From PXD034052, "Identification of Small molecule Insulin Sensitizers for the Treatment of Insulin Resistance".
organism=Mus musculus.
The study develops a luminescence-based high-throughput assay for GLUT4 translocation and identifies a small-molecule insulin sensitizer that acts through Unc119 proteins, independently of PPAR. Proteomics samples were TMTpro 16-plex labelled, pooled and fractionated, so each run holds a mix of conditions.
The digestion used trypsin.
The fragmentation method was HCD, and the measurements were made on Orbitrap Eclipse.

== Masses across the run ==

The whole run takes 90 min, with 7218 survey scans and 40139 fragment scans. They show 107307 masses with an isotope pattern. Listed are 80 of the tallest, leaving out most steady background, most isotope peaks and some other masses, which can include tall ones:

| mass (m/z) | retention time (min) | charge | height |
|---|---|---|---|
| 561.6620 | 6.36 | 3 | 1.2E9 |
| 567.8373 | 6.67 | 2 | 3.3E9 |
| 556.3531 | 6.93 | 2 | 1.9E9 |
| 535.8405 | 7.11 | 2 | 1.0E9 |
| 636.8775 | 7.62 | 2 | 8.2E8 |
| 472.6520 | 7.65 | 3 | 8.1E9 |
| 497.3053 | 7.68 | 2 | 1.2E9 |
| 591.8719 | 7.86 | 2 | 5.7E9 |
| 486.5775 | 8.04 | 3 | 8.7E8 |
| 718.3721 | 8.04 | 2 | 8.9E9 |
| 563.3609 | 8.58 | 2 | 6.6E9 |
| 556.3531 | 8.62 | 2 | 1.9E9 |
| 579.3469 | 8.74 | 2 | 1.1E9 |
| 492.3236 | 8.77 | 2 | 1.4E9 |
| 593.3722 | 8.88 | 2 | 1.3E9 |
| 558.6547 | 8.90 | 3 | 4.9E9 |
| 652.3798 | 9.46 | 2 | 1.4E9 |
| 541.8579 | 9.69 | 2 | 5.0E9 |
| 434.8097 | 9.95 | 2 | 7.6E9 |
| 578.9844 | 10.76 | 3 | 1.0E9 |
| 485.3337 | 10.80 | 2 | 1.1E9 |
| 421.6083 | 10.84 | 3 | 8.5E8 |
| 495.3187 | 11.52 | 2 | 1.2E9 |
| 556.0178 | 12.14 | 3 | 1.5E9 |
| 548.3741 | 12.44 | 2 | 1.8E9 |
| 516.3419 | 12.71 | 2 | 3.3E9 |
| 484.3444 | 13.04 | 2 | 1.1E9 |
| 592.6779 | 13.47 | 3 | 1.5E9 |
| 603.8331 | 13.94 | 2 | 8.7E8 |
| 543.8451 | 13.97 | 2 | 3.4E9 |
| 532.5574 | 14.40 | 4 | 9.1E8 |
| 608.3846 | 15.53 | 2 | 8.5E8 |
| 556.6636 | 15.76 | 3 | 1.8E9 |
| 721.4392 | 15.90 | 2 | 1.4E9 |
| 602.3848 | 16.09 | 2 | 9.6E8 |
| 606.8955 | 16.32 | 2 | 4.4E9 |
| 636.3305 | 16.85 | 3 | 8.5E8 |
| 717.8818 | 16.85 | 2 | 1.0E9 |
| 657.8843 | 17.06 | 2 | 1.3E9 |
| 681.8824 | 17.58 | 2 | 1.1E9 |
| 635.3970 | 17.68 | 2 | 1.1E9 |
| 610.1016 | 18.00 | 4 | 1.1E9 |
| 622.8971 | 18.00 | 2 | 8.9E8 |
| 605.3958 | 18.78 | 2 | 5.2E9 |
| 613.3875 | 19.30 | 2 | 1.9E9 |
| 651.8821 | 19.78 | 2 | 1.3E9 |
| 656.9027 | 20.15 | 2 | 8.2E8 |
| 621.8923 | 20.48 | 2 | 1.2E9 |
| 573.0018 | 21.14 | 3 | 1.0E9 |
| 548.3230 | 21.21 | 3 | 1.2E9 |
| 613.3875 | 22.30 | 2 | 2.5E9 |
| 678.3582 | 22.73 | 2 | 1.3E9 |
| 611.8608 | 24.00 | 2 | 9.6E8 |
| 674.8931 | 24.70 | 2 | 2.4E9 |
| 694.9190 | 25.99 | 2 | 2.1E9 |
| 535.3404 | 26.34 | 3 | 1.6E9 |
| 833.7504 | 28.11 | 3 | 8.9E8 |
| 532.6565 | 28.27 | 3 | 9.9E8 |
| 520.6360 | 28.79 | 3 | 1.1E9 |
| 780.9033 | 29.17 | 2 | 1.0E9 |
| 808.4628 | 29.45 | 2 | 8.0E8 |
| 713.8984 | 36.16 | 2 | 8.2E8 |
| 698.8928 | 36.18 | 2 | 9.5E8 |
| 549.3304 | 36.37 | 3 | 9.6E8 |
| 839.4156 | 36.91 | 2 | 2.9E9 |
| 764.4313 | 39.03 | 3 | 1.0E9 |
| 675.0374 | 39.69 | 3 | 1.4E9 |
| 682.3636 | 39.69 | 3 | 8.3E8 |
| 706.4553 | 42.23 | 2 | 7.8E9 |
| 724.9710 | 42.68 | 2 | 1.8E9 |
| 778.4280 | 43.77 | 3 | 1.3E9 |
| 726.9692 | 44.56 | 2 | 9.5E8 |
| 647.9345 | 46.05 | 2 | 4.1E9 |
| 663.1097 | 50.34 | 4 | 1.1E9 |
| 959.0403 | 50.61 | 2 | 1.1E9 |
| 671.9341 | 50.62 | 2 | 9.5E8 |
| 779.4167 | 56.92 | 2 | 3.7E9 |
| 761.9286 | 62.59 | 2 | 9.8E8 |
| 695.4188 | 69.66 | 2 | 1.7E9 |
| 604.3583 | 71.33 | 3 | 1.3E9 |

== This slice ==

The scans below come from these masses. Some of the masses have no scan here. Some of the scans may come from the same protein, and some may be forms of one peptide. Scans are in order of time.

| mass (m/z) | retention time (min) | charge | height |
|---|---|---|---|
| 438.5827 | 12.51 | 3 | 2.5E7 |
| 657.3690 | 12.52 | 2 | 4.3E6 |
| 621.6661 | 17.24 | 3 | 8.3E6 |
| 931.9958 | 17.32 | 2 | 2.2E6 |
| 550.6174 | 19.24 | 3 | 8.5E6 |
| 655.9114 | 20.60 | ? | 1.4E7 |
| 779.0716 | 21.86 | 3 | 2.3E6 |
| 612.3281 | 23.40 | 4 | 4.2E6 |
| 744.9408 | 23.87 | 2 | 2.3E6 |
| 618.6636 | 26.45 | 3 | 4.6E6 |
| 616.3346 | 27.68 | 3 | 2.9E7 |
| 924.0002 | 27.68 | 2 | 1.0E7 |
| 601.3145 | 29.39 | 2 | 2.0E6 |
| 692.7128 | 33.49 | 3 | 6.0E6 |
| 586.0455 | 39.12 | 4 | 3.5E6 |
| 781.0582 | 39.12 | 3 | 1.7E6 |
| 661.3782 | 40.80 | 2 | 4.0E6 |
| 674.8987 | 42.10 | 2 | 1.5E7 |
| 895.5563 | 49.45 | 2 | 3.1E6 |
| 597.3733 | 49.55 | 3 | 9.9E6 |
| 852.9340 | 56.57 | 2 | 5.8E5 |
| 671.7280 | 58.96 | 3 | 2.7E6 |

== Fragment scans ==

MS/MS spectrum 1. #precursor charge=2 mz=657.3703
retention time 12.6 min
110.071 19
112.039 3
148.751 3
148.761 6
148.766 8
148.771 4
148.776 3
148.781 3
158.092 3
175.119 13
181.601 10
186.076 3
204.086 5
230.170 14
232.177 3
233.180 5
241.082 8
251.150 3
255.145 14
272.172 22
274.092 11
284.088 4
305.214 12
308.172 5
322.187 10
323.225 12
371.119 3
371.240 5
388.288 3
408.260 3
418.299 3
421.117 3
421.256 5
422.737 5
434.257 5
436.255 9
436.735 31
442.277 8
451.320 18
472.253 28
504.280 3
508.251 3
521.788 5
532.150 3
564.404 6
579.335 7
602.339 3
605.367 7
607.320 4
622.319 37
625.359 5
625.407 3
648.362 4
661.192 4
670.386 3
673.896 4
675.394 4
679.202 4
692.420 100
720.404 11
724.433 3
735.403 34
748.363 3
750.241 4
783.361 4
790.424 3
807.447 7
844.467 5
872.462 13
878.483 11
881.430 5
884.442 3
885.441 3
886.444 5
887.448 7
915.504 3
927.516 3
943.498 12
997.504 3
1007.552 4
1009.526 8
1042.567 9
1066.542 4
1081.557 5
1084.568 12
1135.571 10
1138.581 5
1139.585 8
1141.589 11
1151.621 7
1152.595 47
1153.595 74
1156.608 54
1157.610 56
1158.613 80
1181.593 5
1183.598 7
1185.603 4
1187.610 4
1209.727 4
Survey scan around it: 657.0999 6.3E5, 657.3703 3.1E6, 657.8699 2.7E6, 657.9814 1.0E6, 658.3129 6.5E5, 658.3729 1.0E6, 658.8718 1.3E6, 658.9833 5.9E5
Likeliest peptide: [+304.2071]-MADLHAVPR (0.99)
Annotated peaks:
- y(6), 692.420
- b(3), 622.319
- b(4), 735.403
- b(5)++, 436.735
- b(6)++, 472.253
- y(2), 272.172
- immonium H, 110.071
- y(2)-NH3, 255.145
- b(5), 872.462
- y(1), 175.119
- tag ion, 305.214
- b(6), 943.498
- y(8), 878.483
- internal LHA, 322.187
- b(7), 1042.567
- b(1), 436.255
- y(4), 442.277
- y(5), 579.335
- y(7), 807.447
- b(7)++, 521.788
- internal HAV, 308.172
- internal LHAV, 421.256
- a(5), 844.467
- y(3), 371.240
- y(6)-NH3, 675.394
- parent-H2O++, 648.362
- a(1), 408.260
- y(7)-NH3, 790.424
- y(1)-NH3, 158.092
- a(6), 915.504

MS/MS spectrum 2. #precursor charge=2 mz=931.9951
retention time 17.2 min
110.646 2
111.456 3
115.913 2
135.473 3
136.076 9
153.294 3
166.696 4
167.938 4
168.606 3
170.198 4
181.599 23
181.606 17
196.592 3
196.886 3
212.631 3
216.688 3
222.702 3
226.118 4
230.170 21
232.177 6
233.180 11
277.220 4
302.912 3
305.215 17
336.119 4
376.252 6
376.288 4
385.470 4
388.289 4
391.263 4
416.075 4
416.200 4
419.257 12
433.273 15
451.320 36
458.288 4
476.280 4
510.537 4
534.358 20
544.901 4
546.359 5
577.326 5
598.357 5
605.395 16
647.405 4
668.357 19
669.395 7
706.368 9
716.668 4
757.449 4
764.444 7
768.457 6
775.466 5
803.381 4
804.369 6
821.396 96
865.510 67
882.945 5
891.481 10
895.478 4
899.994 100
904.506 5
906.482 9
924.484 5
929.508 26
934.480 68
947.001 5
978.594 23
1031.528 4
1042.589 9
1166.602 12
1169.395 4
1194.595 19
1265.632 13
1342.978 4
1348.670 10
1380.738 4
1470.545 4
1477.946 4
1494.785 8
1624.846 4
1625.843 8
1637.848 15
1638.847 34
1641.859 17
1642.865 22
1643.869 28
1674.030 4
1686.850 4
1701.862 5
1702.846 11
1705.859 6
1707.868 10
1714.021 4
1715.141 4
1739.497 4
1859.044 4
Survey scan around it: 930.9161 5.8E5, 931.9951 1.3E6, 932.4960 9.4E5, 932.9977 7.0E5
Likeliest peptide: [+304.2071]-NGTEDLPYAM[+15.9949]K[+304.2071] (0.99)
Annotated peaks:
- parent-CH4SO++, 899.994
- b(5), 821.396
- b(6), 934.480
- y(5)-CH4SO, 865.510
- y(1), 451.320
- y(5), 929.508
- y(6)-CH4SO, 978.594
- y(2)-CH4SO, 534.358
- b(8), 1194.595
- tag ion, 305.215
- y(3)-CH4SO, 605.395
- b(9), 1265.632
- a(8), 1166.602
- b(1), 419.257
- b(10)-CH4SO, 1348.670
- b(4), 706.368
- y(6), 1042.589
- a(6), 906.482
- immonium Y, 136.076
- y(3), 669.395
- y(4)-CH4SO, 768.457
- b(5)-NH3, 804.369
- y(2), 598.357
- b(3), 577.326
- b(2), 476.280
- y(10)-CH4SO, 1380.738
- b(5)-H2O, 803.381
- a(1), 391.263
- b(7), 1031.528

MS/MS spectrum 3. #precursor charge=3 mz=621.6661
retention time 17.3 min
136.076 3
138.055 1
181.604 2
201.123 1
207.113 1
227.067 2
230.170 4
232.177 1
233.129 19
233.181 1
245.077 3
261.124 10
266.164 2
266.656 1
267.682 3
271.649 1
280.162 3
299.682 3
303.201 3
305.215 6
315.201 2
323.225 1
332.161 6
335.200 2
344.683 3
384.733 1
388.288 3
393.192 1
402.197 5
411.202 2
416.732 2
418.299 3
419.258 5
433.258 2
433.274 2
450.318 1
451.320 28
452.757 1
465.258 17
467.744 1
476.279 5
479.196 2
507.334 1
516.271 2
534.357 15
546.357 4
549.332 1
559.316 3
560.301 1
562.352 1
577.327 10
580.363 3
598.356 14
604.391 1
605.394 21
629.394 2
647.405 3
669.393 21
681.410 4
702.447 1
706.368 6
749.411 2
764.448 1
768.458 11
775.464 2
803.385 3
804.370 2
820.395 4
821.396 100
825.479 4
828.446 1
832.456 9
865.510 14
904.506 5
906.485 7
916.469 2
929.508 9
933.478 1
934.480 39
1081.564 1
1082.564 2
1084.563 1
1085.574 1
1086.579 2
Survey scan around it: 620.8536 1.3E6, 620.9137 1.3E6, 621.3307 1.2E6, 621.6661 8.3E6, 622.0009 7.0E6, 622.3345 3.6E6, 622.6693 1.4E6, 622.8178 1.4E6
Same neutral mass as scan 2, at another charge and at about the same time. Shared peaks include that scan's b(3), b(4), b(5), b(6), y(1), y(2), y(3) and y(5).
Likeliest peptide: [+304.2071]-NGTEDLPYAM[+15.9949]K[+304.2071] (0.99)
Annotated peaks:
- b(5), 821.396
- b(6), 934.480
- y(1), 451.320
- y(3)-CH4SO, 605.394
- y(3), 669.393
- internal PY-CO, 233.129
- y(5)++, 465.258
- y(2)-CH4SO, 534.357
- y(2), 598.356
- y(5)-CH4SO, 865.510
- y(4)-CH4SO, 768.458
- b(3), 577.327
- internal PY, 261.124
- y(4), 832.456
- y(5), 929.508
- a(6), 906.485
- internal PYA, 332.161
- b(4), 706.368
- tag ion, 305.215
- b(1), 419.258
- b(2), 476.279
- b(3)-H2O, 559.316
- b(5)-H2O, 803.385
- y(2)++, 299.682
- y(3)-CH4SO++, 303.201
- y(2)-CH4SO++, 267.682
- internal ED, 245.077
- immonium Y, 136.076
- y(5)-CH4SO++, 433.258
- b(6)-H2O, 916.469
- b(5)-NH3, 804.370
- y(4)++, 416.732
- internal ED-H2O, 227.067
- y(3)++, 335.200
- internal PYAM[+15.9949], 479.196
- a(3), 549.332
- b(3)-NH3, 560.301
- y(4)-CH4SO++, 384.733

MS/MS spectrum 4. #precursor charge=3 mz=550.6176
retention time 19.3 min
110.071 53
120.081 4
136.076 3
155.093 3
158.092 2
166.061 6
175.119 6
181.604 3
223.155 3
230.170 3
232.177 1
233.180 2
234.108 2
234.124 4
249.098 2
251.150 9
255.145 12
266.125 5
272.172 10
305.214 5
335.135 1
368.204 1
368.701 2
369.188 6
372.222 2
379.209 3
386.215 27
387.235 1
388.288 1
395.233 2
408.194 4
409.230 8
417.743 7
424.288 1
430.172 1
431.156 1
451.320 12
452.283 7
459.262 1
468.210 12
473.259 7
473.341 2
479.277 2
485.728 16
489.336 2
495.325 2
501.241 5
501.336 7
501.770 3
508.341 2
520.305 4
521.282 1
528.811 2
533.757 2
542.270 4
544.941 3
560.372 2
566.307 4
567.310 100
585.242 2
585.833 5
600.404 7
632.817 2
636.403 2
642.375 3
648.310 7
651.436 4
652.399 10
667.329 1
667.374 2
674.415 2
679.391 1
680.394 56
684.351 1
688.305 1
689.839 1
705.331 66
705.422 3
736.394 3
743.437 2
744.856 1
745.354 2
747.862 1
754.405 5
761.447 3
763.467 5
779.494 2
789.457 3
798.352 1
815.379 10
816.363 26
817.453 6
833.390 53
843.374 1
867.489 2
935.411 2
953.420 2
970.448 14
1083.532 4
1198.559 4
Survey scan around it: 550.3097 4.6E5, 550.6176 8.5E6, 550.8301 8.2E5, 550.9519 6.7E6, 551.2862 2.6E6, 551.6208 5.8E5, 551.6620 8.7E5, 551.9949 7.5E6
Likeliest peptide: [+304.2071]-FDIHQGFDNPR (0.99)
Annotated peaks:
- b(2), 567.310
- y(6), 705.331
- b(3), 680.394
- immonium H, 110.071
- y(7), 833.390
- y(3), 386.215
- y(7)-NH3, 816.363
- y(8)++, 485.728
- y(8), 970.448
- y(2)-NH3, 255.145
- y(7)-H2O, 815.379
- y(2), 272.172
- a(3), 652.399
- internal IH, 251.150
- b(4)++, 409.230
- y(5), 648.310
- b(1), 452.283
- b(5)++, 473.259
- b(4), 817.453
- y(1), 175.119
- y(3)-NH3, 369.188
- tag ion, 305.214
- y(4), 501.241
- internal HQ, 266.125
- y(10), 1198.559
- y(7)-H2O++, 408.194
- immonium F, 120.081
- y(9)++, 542.270
- y(9), 1083.532
- internal IH-CO, 223.155
- parent-NH3+++, 544.941
- b(6)++, 501.770
- a(4), 789.457
- internal IHQ, 379.209
- y(9)-NH3++, 533.757
- b(8)++, 632.817
- y(1)-NH3, 158.092
- y(8)-NH3, 953.420
- b(9)++, 689.839
- a(1), 424.288
- y(6)-NH3, 688.305
- y(3)-H2O, 368.204

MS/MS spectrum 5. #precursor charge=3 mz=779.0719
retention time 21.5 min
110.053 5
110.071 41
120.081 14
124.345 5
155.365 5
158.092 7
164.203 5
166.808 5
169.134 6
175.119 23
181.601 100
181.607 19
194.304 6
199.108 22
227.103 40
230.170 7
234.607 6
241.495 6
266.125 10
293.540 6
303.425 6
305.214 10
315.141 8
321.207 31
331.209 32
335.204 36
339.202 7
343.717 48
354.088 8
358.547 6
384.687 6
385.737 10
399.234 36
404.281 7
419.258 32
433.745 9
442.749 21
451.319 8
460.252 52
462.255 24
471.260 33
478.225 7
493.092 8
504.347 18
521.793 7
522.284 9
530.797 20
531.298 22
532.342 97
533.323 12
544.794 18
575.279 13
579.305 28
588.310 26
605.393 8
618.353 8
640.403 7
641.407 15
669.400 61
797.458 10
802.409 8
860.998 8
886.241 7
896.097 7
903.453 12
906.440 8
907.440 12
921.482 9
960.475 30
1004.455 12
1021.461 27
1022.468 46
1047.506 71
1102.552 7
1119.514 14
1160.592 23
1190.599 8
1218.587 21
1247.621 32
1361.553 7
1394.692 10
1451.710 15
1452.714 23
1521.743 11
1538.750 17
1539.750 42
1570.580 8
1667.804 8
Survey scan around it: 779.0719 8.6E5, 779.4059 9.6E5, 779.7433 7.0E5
Likeliest peptide: [+304.2071]-NLHQSGFSLSGTQVDEGVR (0.99)
Annotated peaks:
- b(2), 532.342
- y(10), 1047.506
- b(3), 669.400
- y(4), 460.252
- immonium H, 110.071
- b(4)++, 399.234
- b(3)++, 335.204
- b(6)++, 471.260
- y(3), 331.209
- b(1), 419.258
- y(12), 1247.621
- y(9), 960.475
- b(8)-H2O++, 579.305
- b(8)++, 588.310
- b(6)-H2O++, 462.255
- y(1), 175.119
- y(11), 1160.592
- y(14) isotope, 1452.714
- b(5)++, 442.749
- a(2), 504.347
- b(7)++, 544.794
- y(15), 1538.750
- y(14), 1451.710
- a(3), 641.407
- immonium F, 120.081
- y(5), 575.279
- y(8), 903.453
- tag ion, 305.214
- y(13), 1394.692
- internal HQ, 266.125
- b(4), 797.458
- b(5)-H2O++, 433.745
- y(7), 802.409
- y(1)-NH3, 158.092

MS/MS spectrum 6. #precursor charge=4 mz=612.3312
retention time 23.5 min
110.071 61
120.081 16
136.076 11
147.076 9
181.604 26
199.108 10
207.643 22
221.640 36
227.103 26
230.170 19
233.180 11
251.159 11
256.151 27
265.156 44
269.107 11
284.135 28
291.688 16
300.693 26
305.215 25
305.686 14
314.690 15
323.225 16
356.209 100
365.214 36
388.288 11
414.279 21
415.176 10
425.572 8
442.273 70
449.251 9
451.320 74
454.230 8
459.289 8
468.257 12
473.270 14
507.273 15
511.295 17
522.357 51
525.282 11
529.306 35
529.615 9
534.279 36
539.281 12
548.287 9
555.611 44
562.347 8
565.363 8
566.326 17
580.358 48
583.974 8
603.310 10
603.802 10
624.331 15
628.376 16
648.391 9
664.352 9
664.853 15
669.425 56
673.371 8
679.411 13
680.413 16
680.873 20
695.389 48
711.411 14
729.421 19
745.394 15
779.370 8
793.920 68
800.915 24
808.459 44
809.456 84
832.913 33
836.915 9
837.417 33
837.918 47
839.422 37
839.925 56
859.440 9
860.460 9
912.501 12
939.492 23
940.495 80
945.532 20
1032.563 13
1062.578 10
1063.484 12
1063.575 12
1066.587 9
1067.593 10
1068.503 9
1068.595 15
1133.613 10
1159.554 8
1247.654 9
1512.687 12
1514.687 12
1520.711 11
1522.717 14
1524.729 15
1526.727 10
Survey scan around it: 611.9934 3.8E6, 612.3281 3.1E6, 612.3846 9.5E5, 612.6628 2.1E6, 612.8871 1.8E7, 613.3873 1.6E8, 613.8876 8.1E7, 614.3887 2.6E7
Likeliest peptide: [+304.2071]-HSVTMPEINTSHLDEK[+304.2071] (0.99)
Annotated peaks:
- b(4)-H2O++, 356.209
- y(1), 451.320
- b(1), 442.273
- y(11)++, 793.920
- immonium H, 110.071
- y(2), 580.358
- y(3), 695.389
- b(2)++, 265.156
- b(1)++, 221.640
- b(4)++, 365.214
- b(2), 529.306
- b(2)-H2O++, 256.151
- internal PE, 227.103
- tag ion, 305.215
- a(1), 414.279
- y(9)++, 680.873
- y(5), 945.532
- b(4), 729.421
- b(2)-H2O, 511.295
- b(3), 628.376
- y(10)++, 745.394
- y(8)++, 624.331
- b(3)++, 314.690
- b(3)-H2O++, 305.686
- y(5)++, 473.270
- b(4)-H2O, 711.411
- y(6), 1032.563
- internal PE-CO, 199.108
- y(7), 1133.613
- y(11)+++, 529.615
- b(5), 860.460
- y(12)++, 859.440
- y(8), 1247.654
- y(2)-H2O, 562.347
- internal PEIN, 454.230

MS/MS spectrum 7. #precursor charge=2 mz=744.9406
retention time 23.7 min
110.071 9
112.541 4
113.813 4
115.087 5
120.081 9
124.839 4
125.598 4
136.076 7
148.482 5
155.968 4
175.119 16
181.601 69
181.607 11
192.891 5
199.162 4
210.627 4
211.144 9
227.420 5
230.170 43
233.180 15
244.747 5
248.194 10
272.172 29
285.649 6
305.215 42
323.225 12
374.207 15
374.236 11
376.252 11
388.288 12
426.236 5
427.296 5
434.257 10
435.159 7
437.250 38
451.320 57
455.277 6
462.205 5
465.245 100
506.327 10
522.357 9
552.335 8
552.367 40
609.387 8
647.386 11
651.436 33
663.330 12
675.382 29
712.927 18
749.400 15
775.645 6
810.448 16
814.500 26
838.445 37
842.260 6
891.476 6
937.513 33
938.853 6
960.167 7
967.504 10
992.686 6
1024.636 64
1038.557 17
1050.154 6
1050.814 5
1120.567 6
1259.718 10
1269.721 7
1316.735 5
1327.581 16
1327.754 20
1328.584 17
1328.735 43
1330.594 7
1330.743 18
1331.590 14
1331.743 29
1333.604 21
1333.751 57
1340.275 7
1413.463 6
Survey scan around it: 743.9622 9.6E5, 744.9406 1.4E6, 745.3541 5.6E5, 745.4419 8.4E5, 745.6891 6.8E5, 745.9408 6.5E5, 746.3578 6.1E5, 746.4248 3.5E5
Likeliest peptide: [+304.2071]-C[+57.0215]PLYVTK[+304.2071] (0.95)
Annotated peaks:
- b(1), 465.245
- y(6), 1024.636
- y(1), 451.320
- tag ion, 305.215
- y(2), 552.367
- a(1), 437.250
- b(4), 838.445
- b(5), 937.513
- y(3), 651.436
- b(3), 675.382
- y(4), 814.500
- b(6), 1038.557
- a(4), 810.448
- internal PLY, 374.207
- a(3), 647.386
- immonium Y, 136.076

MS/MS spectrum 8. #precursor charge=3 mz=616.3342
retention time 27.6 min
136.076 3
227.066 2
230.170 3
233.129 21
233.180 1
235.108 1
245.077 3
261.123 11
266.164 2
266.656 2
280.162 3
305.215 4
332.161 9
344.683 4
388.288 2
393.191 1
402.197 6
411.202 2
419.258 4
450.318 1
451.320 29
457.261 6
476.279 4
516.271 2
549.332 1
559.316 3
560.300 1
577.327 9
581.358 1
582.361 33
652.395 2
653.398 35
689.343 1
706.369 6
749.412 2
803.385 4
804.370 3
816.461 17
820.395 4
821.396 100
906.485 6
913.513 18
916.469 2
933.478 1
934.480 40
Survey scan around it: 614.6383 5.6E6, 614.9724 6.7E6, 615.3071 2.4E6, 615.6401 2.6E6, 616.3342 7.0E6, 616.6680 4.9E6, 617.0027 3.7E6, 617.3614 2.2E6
Against scan 2, this peptide measures about 15.99 Da lighter. Recurring here: scan 2's b(1), b(2), b(3), b(4), b(5), b(6) and y(1). Moved by the same mass: that scan's y(2) to 582.361, y(3) to 653.398, y(5) to 913.513.
Likeliest peptide: [+304.2071]-NGTEDLPYAMK[+304.2071] (0.99)
Annotated peaks:
- b(5), 821.396
- b(6), 934.480
- y(3), 653.398
- y(2), 582.361
- y(1), 451.320
- internal PY-CO, 233.129
- y(5), 913.513
- y(4), 816.461
- internal PY, 261.123
- b(3), 577.327
- internal PYA, 332.161
- y(5)++, 457.261
- b(4), 706.369
- a(6), 906.485
- b(1), 419.258
- tag ion, 305.215
- b(2), 476.279
- b(5)-H2O, 803.385
- b(3)-H2O, 559.316
- internal ED, 245.077
- b(5)-NH3, 804.370
- immonium Y, 136.076
- b(6)-H2O, 916.469
- internal ED-H2O, 227.066
- b(3)-NH3, 560.300
- a(3), 549.332
- internal YA, 235.108
- b(4)-NH3, 689.343

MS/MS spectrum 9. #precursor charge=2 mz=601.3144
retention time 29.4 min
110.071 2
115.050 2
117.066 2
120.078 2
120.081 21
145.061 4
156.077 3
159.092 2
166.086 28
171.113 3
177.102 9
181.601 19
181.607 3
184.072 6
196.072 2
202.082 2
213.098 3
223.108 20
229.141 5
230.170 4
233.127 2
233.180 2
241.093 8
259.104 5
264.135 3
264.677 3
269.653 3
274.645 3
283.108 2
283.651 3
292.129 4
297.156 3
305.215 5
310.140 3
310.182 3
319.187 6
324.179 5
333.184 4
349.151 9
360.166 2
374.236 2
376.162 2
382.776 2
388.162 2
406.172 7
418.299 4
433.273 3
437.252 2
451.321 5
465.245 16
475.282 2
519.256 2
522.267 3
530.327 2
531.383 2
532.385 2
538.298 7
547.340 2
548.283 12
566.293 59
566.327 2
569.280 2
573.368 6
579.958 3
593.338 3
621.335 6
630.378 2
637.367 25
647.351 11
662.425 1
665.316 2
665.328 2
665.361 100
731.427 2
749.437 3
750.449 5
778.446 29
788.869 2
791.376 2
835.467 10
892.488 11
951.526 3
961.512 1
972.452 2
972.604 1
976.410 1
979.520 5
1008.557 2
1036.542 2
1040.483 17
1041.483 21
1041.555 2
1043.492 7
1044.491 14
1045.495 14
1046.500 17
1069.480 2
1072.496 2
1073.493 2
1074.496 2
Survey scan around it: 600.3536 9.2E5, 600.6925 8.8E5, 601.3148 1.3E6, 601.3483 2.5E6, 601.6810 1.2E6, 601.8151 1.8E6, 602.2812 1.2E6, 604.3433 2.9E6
Likeliest peptide: [+304.2071]-C[+57.0215]TVIGGSGF (0.99)
Annotated peaks:
- b(3), 665.361
- b(2), 566.293
- b(4), 778.446
- y(1), 166.086
- a(3), 637.367
- immonium F, 120.081
- y(2), 223.108
- b(1), 465.245
- b(2)-H2O, 548.283
- b(3)-H2O, 647.351
- b(6), 892.488
- b(5), 835.467
- y(4)-H2O, 349.151
- y(5)-H2O, 406.172
- a(2), 538.298
- internal GGS-H2O, 184.072
- tag ion, 305.215
- internal GGSG, 259.104
- a(4), 750.449
- b(7), 979.520
- internal GS, 145.061
- y(3)-H2O, 292.129
- a(7), 951.526
- y(3), 310.140
- internal IG, 171.113
- internal GGS, 202.082
- internal GS-CO, 117.066
- b(8), 1036.542
- internal GG, 115.050
- a(1), 437.252
- y(6)-H2O, 519.256
- b(7)-H2O, 961.512

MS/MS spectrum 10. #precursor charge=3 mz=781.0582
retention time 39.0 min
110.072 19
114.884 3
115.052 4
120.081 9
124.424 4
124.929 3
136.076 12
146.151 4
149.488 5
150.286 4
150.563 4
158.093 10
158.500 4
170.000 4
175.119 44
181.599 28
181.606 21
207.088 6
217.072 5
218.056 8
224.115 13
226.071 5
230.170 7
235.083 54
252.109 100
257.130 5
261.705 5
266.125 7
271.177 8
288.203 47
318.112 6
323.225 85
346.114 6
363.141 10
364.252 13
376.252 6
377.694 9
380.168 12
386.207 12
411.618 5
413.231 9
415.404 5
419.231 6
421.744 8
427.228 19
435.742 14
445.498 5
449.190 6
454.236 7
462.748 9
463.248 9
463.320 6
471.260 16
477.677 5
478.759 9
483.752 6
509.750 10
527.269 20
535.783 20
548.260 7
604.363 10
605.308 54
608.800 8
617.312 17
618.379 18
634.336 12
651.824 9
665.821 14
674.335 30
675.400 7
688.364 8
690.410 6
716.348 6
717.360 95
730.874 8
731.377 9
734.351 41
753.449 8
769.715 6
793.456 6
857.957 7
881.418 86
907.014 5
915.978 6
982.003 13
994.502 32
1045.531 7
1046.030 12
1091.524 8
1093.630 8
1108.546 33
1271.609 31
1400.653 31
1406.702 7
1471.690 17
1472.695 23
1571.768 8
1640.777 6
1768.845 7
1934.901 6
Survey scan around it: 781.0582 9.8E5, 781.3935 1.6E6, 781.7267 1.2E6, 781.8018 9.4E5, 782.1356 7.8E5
Likeliest peptide: [+304.2071]-NHQSVAEYNIFEGMELR (0.99)
Annotated peaks:
- y(7), 881.418
- y(5), 605.308
- y(2), 288.203
- y(1), 175.119
- y(6), 734.351
- y(9), 1108.546
- y(8), 994.502
- y(11), 1400.653
- y(10), 1271.609
- b(9)++, 674.335
- y(12) isotope, 1472.695
- b(7)++, 535.783
- b(7)-NH3++, 527.269
- immonium H, 110.072
- b(5)-NH3++, 427.228
- y(12), 1471.690
- b(8)++, 617.312
- b(6)++, 471.260
- b(5)++, 435.742
- b(9)-NH3++, 665.821
- b(4)++, 386.207
- immonium Y, 136.076
- y(1)-NH3, 158.093
- b(6)-NH3++ isotope, 463.248
- b(10)++ isotope, 731.377
- b(4)-NH3++, 377.694
- immonium F, 120.081
- b(6)-NH3++, 462.748
- y(2)-NH3, 271.177
- b(10)++, 730.874
- y(9)-NH3, 1091.524
- b(8)-NH3++, 608.800
- internal HQ, 266.125
- internal EGM, 318.112
- y(14)-NH3, 1640.777

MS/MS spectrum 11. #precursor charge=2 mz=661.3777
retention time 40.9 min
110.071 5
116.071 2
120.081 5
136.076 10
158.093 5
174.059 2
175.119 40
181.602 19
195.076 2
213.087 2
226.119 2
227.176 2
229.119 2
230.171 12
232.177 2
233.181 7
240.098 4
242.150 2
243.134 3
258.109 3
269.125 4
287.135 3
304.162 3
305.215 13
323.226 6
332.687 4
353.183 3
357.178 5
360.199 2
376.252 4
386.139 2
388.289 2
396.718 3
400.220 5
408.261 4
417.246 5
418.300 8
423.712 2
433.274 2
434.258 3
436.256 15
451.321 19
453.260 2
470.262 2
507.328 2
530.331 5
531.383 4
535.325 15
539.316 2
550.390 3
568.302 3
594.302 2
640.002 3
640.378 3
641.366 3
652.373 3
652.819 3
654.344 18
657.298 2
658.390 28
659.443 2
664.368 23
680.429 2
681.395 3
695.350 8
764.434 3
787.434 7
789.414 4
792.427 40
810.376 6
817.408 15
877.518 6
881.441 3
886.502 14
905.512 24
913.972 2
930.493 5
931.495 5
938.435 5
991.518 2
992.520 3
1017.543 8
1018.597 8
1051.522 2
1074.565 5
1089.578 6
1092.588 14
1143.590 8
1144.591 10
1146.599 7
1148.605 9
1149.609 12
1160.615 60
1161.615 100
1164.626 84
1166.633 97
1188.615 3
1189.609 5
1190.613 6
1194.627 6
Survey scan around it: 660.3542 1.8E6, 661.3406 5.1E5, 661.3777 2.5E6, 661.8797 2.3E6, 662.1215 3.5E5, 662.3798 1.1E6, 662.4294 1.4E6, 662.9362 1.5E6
Likeliest peptide: [+304.2071]-MVEQLLER (0.99)
Annotated peaks:
- b(4), 792.427
- y(1), 175.119
- y(5), 658.390
- b(5), 905.512
- b(3), 664.368
- b(1), 436.256
- b(2), 535.325
- y(7), 886.502
- tag ion, 305.215
- b(6), 1018.597
- y(6), 787.434
- a(5), 877.518
- internal VEQ, 357.178
- y(3), 417.246
- y(1)-NH3, 158.093
- y(4), 530.331
- y(3)-NH3, 400.220
- a(1), 408.261
- y(5)-NH3, 641.366
- y(5)-H2O, 640.378
- y(2), 304.162
- a(4), 764.434
- parent-H2O++, 652.373
- y(2)-NH3, 287.135
- internal VEQL, 470.262
- a(2), 507.328

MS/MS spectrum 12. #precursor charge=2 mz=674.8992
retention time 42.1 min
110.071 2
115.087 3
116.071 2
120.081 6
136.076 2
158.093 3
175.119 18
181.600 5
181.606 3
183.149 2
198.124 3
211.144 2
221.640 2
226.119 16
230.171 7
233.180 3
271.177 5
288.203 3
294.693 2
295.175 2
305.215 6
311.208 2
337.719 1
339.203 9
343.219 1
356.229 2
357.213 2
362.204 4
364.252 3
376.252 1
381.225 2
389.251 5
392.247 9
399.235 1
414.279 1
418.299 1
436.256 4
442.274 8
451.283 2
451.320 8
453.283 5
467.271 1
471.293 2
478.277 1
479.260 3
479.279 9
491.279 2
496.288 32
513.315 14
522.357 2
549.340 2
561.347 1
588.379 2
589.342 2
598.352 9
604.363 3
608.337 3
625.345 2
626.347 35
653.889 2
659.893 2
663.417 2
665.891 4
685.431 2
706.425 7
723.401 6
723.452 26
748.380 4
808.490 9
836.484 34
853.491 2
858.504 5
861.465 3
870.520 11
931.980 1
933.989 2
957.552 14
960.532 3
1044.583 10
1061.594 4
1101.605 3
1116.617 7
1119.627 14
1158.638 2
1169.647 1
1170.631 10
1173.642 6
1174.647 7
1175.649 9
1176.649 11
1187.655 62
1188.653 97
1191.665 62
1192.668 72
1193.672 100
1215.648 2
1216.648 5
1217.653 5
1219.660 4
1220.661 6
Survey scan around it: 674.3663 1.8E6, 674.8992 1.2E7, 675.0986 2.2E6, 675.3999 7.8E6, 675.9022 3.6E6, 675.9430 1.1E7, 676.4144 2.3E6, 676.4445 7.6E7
Likeliest peptide: [+304.2071]-SSFPLPQLR (0.99)
Annotated peaks:
- b(3), 626.347
- b(5), 836.484
- y(4)-NH3, 496.288
- y(6), 723.452
- y(1), 175.119
- y(8), 957.552
- y(4), 513.315
- y(7), 870.520
- a(3), 598.352
- b(2), 479.279
- internal LPQ, 339.203
- a(5), 808.490
- b(1), 392.247
- y(6)-NH3, 706.425
- immonium F, 120.081
- b(4), 723.401
- tag ion, 305.215
- y(2)-NH3, 271.177
- b(7), 1061.594
- parent-H2O++, 665.891
- internal PLPQ, 436.256
- b(3)-H2O, 608.337
- y(1)-NH3, 158.093
- y(2), 288.203
- a(1), 364.252
- internal PLPQL, 549.340
- a(2), 451.283
- y(7)-NH3, 853.491
- y(3)-NH3, 399.235

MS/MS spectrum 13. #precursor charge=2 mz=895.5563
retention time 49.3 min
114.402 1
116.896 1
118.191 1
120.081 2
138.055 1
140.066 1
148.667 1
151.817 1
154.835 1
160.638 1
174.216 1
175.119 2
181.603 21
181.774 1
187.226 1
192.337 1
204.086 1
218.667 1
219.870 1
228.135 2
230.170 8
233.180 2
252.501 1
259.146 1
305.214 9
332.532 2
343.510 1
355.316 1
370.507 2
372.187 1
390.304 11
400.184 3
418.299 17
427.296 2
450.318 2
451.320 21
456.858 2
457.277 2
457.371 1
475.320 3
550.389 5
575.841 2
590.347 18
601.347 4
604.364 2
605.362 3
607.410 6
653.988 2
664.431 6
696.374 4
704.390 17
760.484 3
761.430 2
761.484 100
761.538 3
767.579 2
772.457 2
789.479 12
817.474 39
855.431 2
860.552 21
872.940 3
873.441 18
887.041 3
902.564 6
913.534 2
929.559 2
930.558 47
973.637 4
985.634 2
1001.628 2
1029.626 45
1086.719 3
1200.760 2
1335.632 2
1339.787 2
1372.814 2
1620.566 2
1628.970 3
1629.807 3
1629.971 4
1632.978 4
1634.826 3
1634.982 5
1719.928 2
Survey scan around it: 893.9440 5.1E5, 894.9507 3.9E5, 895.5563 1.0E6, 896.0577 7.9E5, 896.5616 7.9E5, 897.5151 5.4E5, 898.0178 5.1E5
Likeliest peptide: [+304.2071]-IGDNLIVPGGVK[+304.2071] (0.99)
Annotated peaks:
- y(5), 761.484
- b(6), 930.558
- b(7), 1029.626
- b(5), 817.474
- y(1), 451.320
- y(6), 860.552
- b(3), 590.347
- b(4), 704.390
- b(1), 418.299
- a(5), 789.479
- a(1), 390.304
- tag ion, 305.214
- y(3), 607.410
- y(4), 664.431
- a(6), 902.564
- y(2), 550.389
- y(7), 973.637
- b(2), 475.320
- parent-NH3++, 887.041
- internal GDNL, 400.184
- y(8), 1086.719
- b(11), 1339.787
- a(7), 1001.628
- y(9), 1200.760
- y(11), 1372.814
- b(6)-NH3, 913.534
- internal NL, 228.135

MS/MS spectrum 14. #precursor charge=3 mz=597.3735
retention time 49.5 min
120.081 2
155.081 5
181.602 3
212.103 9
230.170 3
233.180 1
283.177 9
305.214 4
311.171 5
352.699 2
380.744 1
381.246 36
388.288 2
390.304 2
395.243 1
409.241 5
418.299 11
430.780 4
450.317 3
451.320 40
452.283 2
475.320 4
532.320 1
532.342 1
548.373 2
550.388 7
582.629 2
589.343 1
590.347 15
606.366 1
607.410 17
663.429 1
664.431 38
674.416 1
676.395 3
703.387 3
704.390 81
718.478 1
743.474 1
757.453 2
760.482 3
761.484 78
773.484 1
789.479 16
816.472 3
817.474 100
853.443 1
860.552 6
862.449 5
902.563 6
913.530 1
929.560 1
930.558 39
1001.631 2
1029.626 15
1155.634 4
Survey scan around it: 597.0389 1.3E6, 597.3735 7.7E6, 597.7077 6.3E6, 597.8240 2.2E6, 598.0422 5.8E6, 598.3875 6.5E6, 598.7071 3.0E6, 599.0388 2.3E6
Same neutral mass as scan 13, in a different charge state and at about the same time. The peaks in common include scan 13's b(6), b(7), y(1), y(2), y(3), y(4), y(5) and y(6).
Likeliest peptide: [+304.2071]-IGDNLIVPGGVK[+304.2071] (0.99)
Annotated peaks:
- b(5), 817.474
- b(4), 704.390
- y(5), 761.484
- y(1), 451.320
- b(6), 930.558
- y(4), 664.431
- y(5)++, 381.246
- y(3), 607.410
- a(5), 789.479
- b(7), 1029.626
- b(3), 590.347
- b(1), 418.299
- internal PGG, 212.103
- y(2), 550.388
- a(6), 902.563
- y(6), 860.552
- internal PG, 155.081
- internal VPGG, 311.171
- tag ion, 305.214
- y(6)++, 430.780
- b(2), 475.320
- a(4), 676.395
- a(1), 390.304
- a(7), 1001.631
- b(6)-NH3, 913.530

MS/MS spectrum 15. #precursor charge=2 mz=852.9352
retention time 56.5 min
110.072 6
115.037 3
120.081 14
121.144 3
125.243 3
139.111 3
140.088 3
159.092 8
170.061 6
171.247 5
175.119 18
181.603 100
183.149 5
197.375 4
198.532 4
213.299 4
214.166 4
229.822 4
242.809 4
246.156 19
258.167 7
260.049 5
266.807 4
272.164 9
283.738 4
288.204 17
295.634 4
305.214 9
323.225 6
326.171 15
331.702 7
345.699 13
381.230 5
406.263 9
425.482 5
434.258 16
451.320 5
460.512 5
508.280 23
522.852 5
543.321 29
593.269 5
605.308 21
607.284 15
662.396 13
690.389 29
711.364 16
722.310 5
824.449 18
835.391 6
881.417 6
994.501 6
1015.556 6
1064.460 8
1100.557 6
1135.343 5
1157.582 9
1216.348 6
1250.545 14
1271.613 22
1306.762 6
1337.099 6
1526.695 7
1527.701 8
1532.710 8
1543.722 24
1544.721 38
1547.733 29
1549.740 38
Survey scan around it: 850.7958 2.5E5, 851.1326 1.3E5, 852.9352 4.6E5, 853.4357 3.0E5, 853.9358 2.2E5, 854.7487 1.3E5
Against scan 10, the neutral mass is about 636.30 Da lighter. Recurring here: that scan's y(1), y(2), y(5), y(7), y(8) and y(10).
Likeliest peptide: [+304.2071]-EYNIFEGMELR (0.99)
Annotated peaks:
- y(10), 1271.613
- y(5), 605.308
- y(1), 175.119
- b(4), 824.449
- y(2), 288.204
- b(1), 434.258
- b(3), 711.364
- immonium F, 120.081
- a(1), 406.263
- b(7), 1157.582
- tag ion, 305.214
- b(6), 1100.557
- y(8), 994.501
- y(7), 881.417

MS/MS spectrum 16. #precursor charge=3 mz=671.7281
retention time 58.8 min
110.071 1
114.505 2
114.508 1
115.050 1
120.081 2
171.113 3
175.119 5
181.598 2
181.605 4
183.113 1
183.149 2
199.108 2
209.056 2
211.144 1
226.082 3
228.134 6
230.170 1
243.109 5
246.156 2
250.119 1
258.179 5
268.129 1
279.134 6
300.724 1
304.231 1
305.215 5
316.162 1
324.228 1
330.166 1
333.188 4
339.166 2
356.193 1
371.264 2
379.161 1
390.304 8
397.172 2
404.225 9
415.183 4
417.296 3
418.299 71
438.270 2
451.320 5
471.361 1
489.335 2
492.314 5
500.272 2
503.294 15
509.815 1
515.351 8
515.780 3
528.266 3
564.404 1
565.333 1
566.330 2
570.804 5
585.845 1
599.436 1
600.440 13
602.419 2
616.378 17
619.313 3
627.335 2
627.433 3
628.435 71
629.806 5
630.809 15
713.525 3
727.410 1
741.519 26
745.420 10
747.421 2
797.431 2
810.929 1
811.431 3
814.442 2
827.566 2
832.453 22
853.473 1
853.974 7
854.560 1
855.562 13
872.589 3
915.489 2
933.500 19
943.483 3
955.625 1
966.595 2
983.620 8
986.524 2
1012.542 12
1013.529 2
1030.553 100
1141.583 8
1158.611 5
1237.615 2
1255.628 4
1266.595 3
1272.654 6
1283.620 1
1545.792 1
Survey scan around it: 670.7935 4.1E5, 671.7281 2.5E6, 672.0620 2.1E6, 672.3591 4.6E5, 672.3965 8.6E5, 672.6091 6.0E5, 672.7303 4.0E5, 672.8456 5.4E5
Likeliest peptide: [+304.2071]-LPILNQPTSEIVASAR (0.99)
Annotated peaks:
- y(10), 1030.553
- b(3), 628.435
- b(1), 418.299
- b(4), 741.519
- y(8), 832.453
- y(9), 933.500
- y(6), 616.378
- y(5), 503.294
- a(3), 600.440
- b(5), 855.562
- y(10)-H2O, 1012.542
- y(7), 745.420
- y(4), 404.225
- a(1), 390.304
- y(11)-NH3, 1141.583
- b(6), 983.620
- b(2), 515.351
- internal LN, 228.134
- y(12), 1272.654
- y(11), 1158.611
- internal NQ, 243.109
- y(1), 175.119
- y(11)-H2O++, 570.804
- tag ion, 305.215
- y(3), 333.188
- internal PTSE, 415.183
- y(12)-NH3, 1255.628
- internal PTSEI, 528.266
- internal VA, 171.113
- a(4), 713.525
- y(10)++, 515.780
- internal PT, 199.108
- y(9)-H2O, 915.489
- y(8)-H2O, 814.442
- b(6)-NH3, 966.595
- internal PTSEIV, 627.335
- internal PILNQ, 566.330
- internal PILN, 438.270
- y(2), 246.156
- internal PI-CO, 183.149
- y(10)-NH3, 1013.529
- a(5), 827.566
- internal LNQ, 356.193
- y(7)-H2O, 727.410
- internal PI, 211.144
- y(3)-NH3, 316.162
- a(6), 955.625
- internal SEI, 330.166
- internal PIL, 324.228

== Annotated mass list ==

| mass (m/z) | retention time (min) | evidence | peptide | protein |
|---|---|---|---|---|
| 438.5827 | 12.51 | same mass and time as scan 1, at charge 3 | [+304.2071]-MADLHAVPR | Dpysl3 |
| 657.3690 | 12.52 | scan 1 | [+304.2071]-MADLHAVPR | Dpysl3 |
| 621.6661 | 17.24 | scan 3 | [+304.2071]-NGTEDLPYAM[+15.9949]K[+304.2071] | Nsdhl |
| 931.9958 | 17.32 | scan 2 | [+304.2071]-NGTEDLPYAM[+15.9949]K[+304.2071] | Nsdhl |
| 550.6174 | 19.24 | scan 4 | [+304.2071]-FDIHQGFDNPR | Nsdhl |
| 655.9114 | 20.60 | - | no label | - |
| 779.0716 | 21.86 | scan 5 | [+304.2071]-NLHQSGFSLSGTQVDEGVR | Dpysl3 |
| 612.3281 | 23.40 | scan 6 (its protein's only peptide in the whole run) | [+304.2071]-HSVTMPEINTSHLDEK[+304.2071] | Idi1 (rests on one peptide) |
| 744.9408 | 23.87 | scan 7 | [+304.2071]-C[+57.0215]PLYVTK[+304.2071] | Dpysl3 (or a close relative) |
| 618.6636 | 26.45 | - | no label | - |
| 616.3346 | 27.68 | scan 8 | [+304.2071]-NGTEDLPYAMK[+304.2071] | Nsdhl |
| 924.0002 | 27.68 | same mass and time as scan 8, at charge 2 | [+304.2071]-NGTEDLPYAMK[+304.2071] | Nsdhl |
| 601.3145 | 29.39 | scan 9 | [+304.2071]-C[+57.0215]TVIGGSGF | Nsdhl |
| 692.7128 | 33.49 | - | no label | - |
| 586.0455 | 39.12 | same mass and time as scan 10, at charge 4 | [+304.2071]-NHQSVAEYNIFEGMELR | Dpysl3 |
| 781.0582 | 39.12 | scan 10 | [+304.2071]-NHQSVAEYNIFEGMELR | Dpysl3 |
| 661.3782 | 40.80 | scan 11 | [+304.2071]-MVEQLLER | Nsdhl |
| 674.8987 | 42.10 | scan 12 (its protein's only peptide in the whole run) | [+304.2071]-SSFPLPQLR | Prrc2b (rests on one peptide) |
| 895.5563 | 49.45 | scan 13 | [+304.2071]-IGDNLIVPGGVK[+304.2071] | Dpysl3 |
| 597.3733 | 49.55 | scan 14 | [+304.2071]-IGDNLIVPGGVK[+304.2071] | Dpysl3 |
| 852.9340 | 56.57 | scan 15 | [+304.2071]-EYNIFEGMELR | Dpysl3 |
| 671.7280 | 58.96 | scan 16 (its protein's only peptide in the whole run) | [+304.2071]-LPILNQPTSEIVASAR | Plin2 (rests on one peptide) |

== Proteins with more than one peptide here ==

- Scans 1, 5, 7, 10, 13, 14 and 15: 6 peptides of Dihydropyrimidinase-related protein 3 (Dpysl3, Q62188). These scans cover residues 45-56, 248-254, 424-440, 488-496 and 532-550 of its 570 residues. 1 of the peptides could also come from a close relative.
- Scans 2, 3, 4, 8, 9 and 11: 4 peptides of Sterol-4-alpha-carboxylate 3-dehydrogenase, decarboxylating (Nsdhl, Q9R1J0). These scans cover residues 29-37, 42-49, 56-66 and 146-156 of its 362 residues.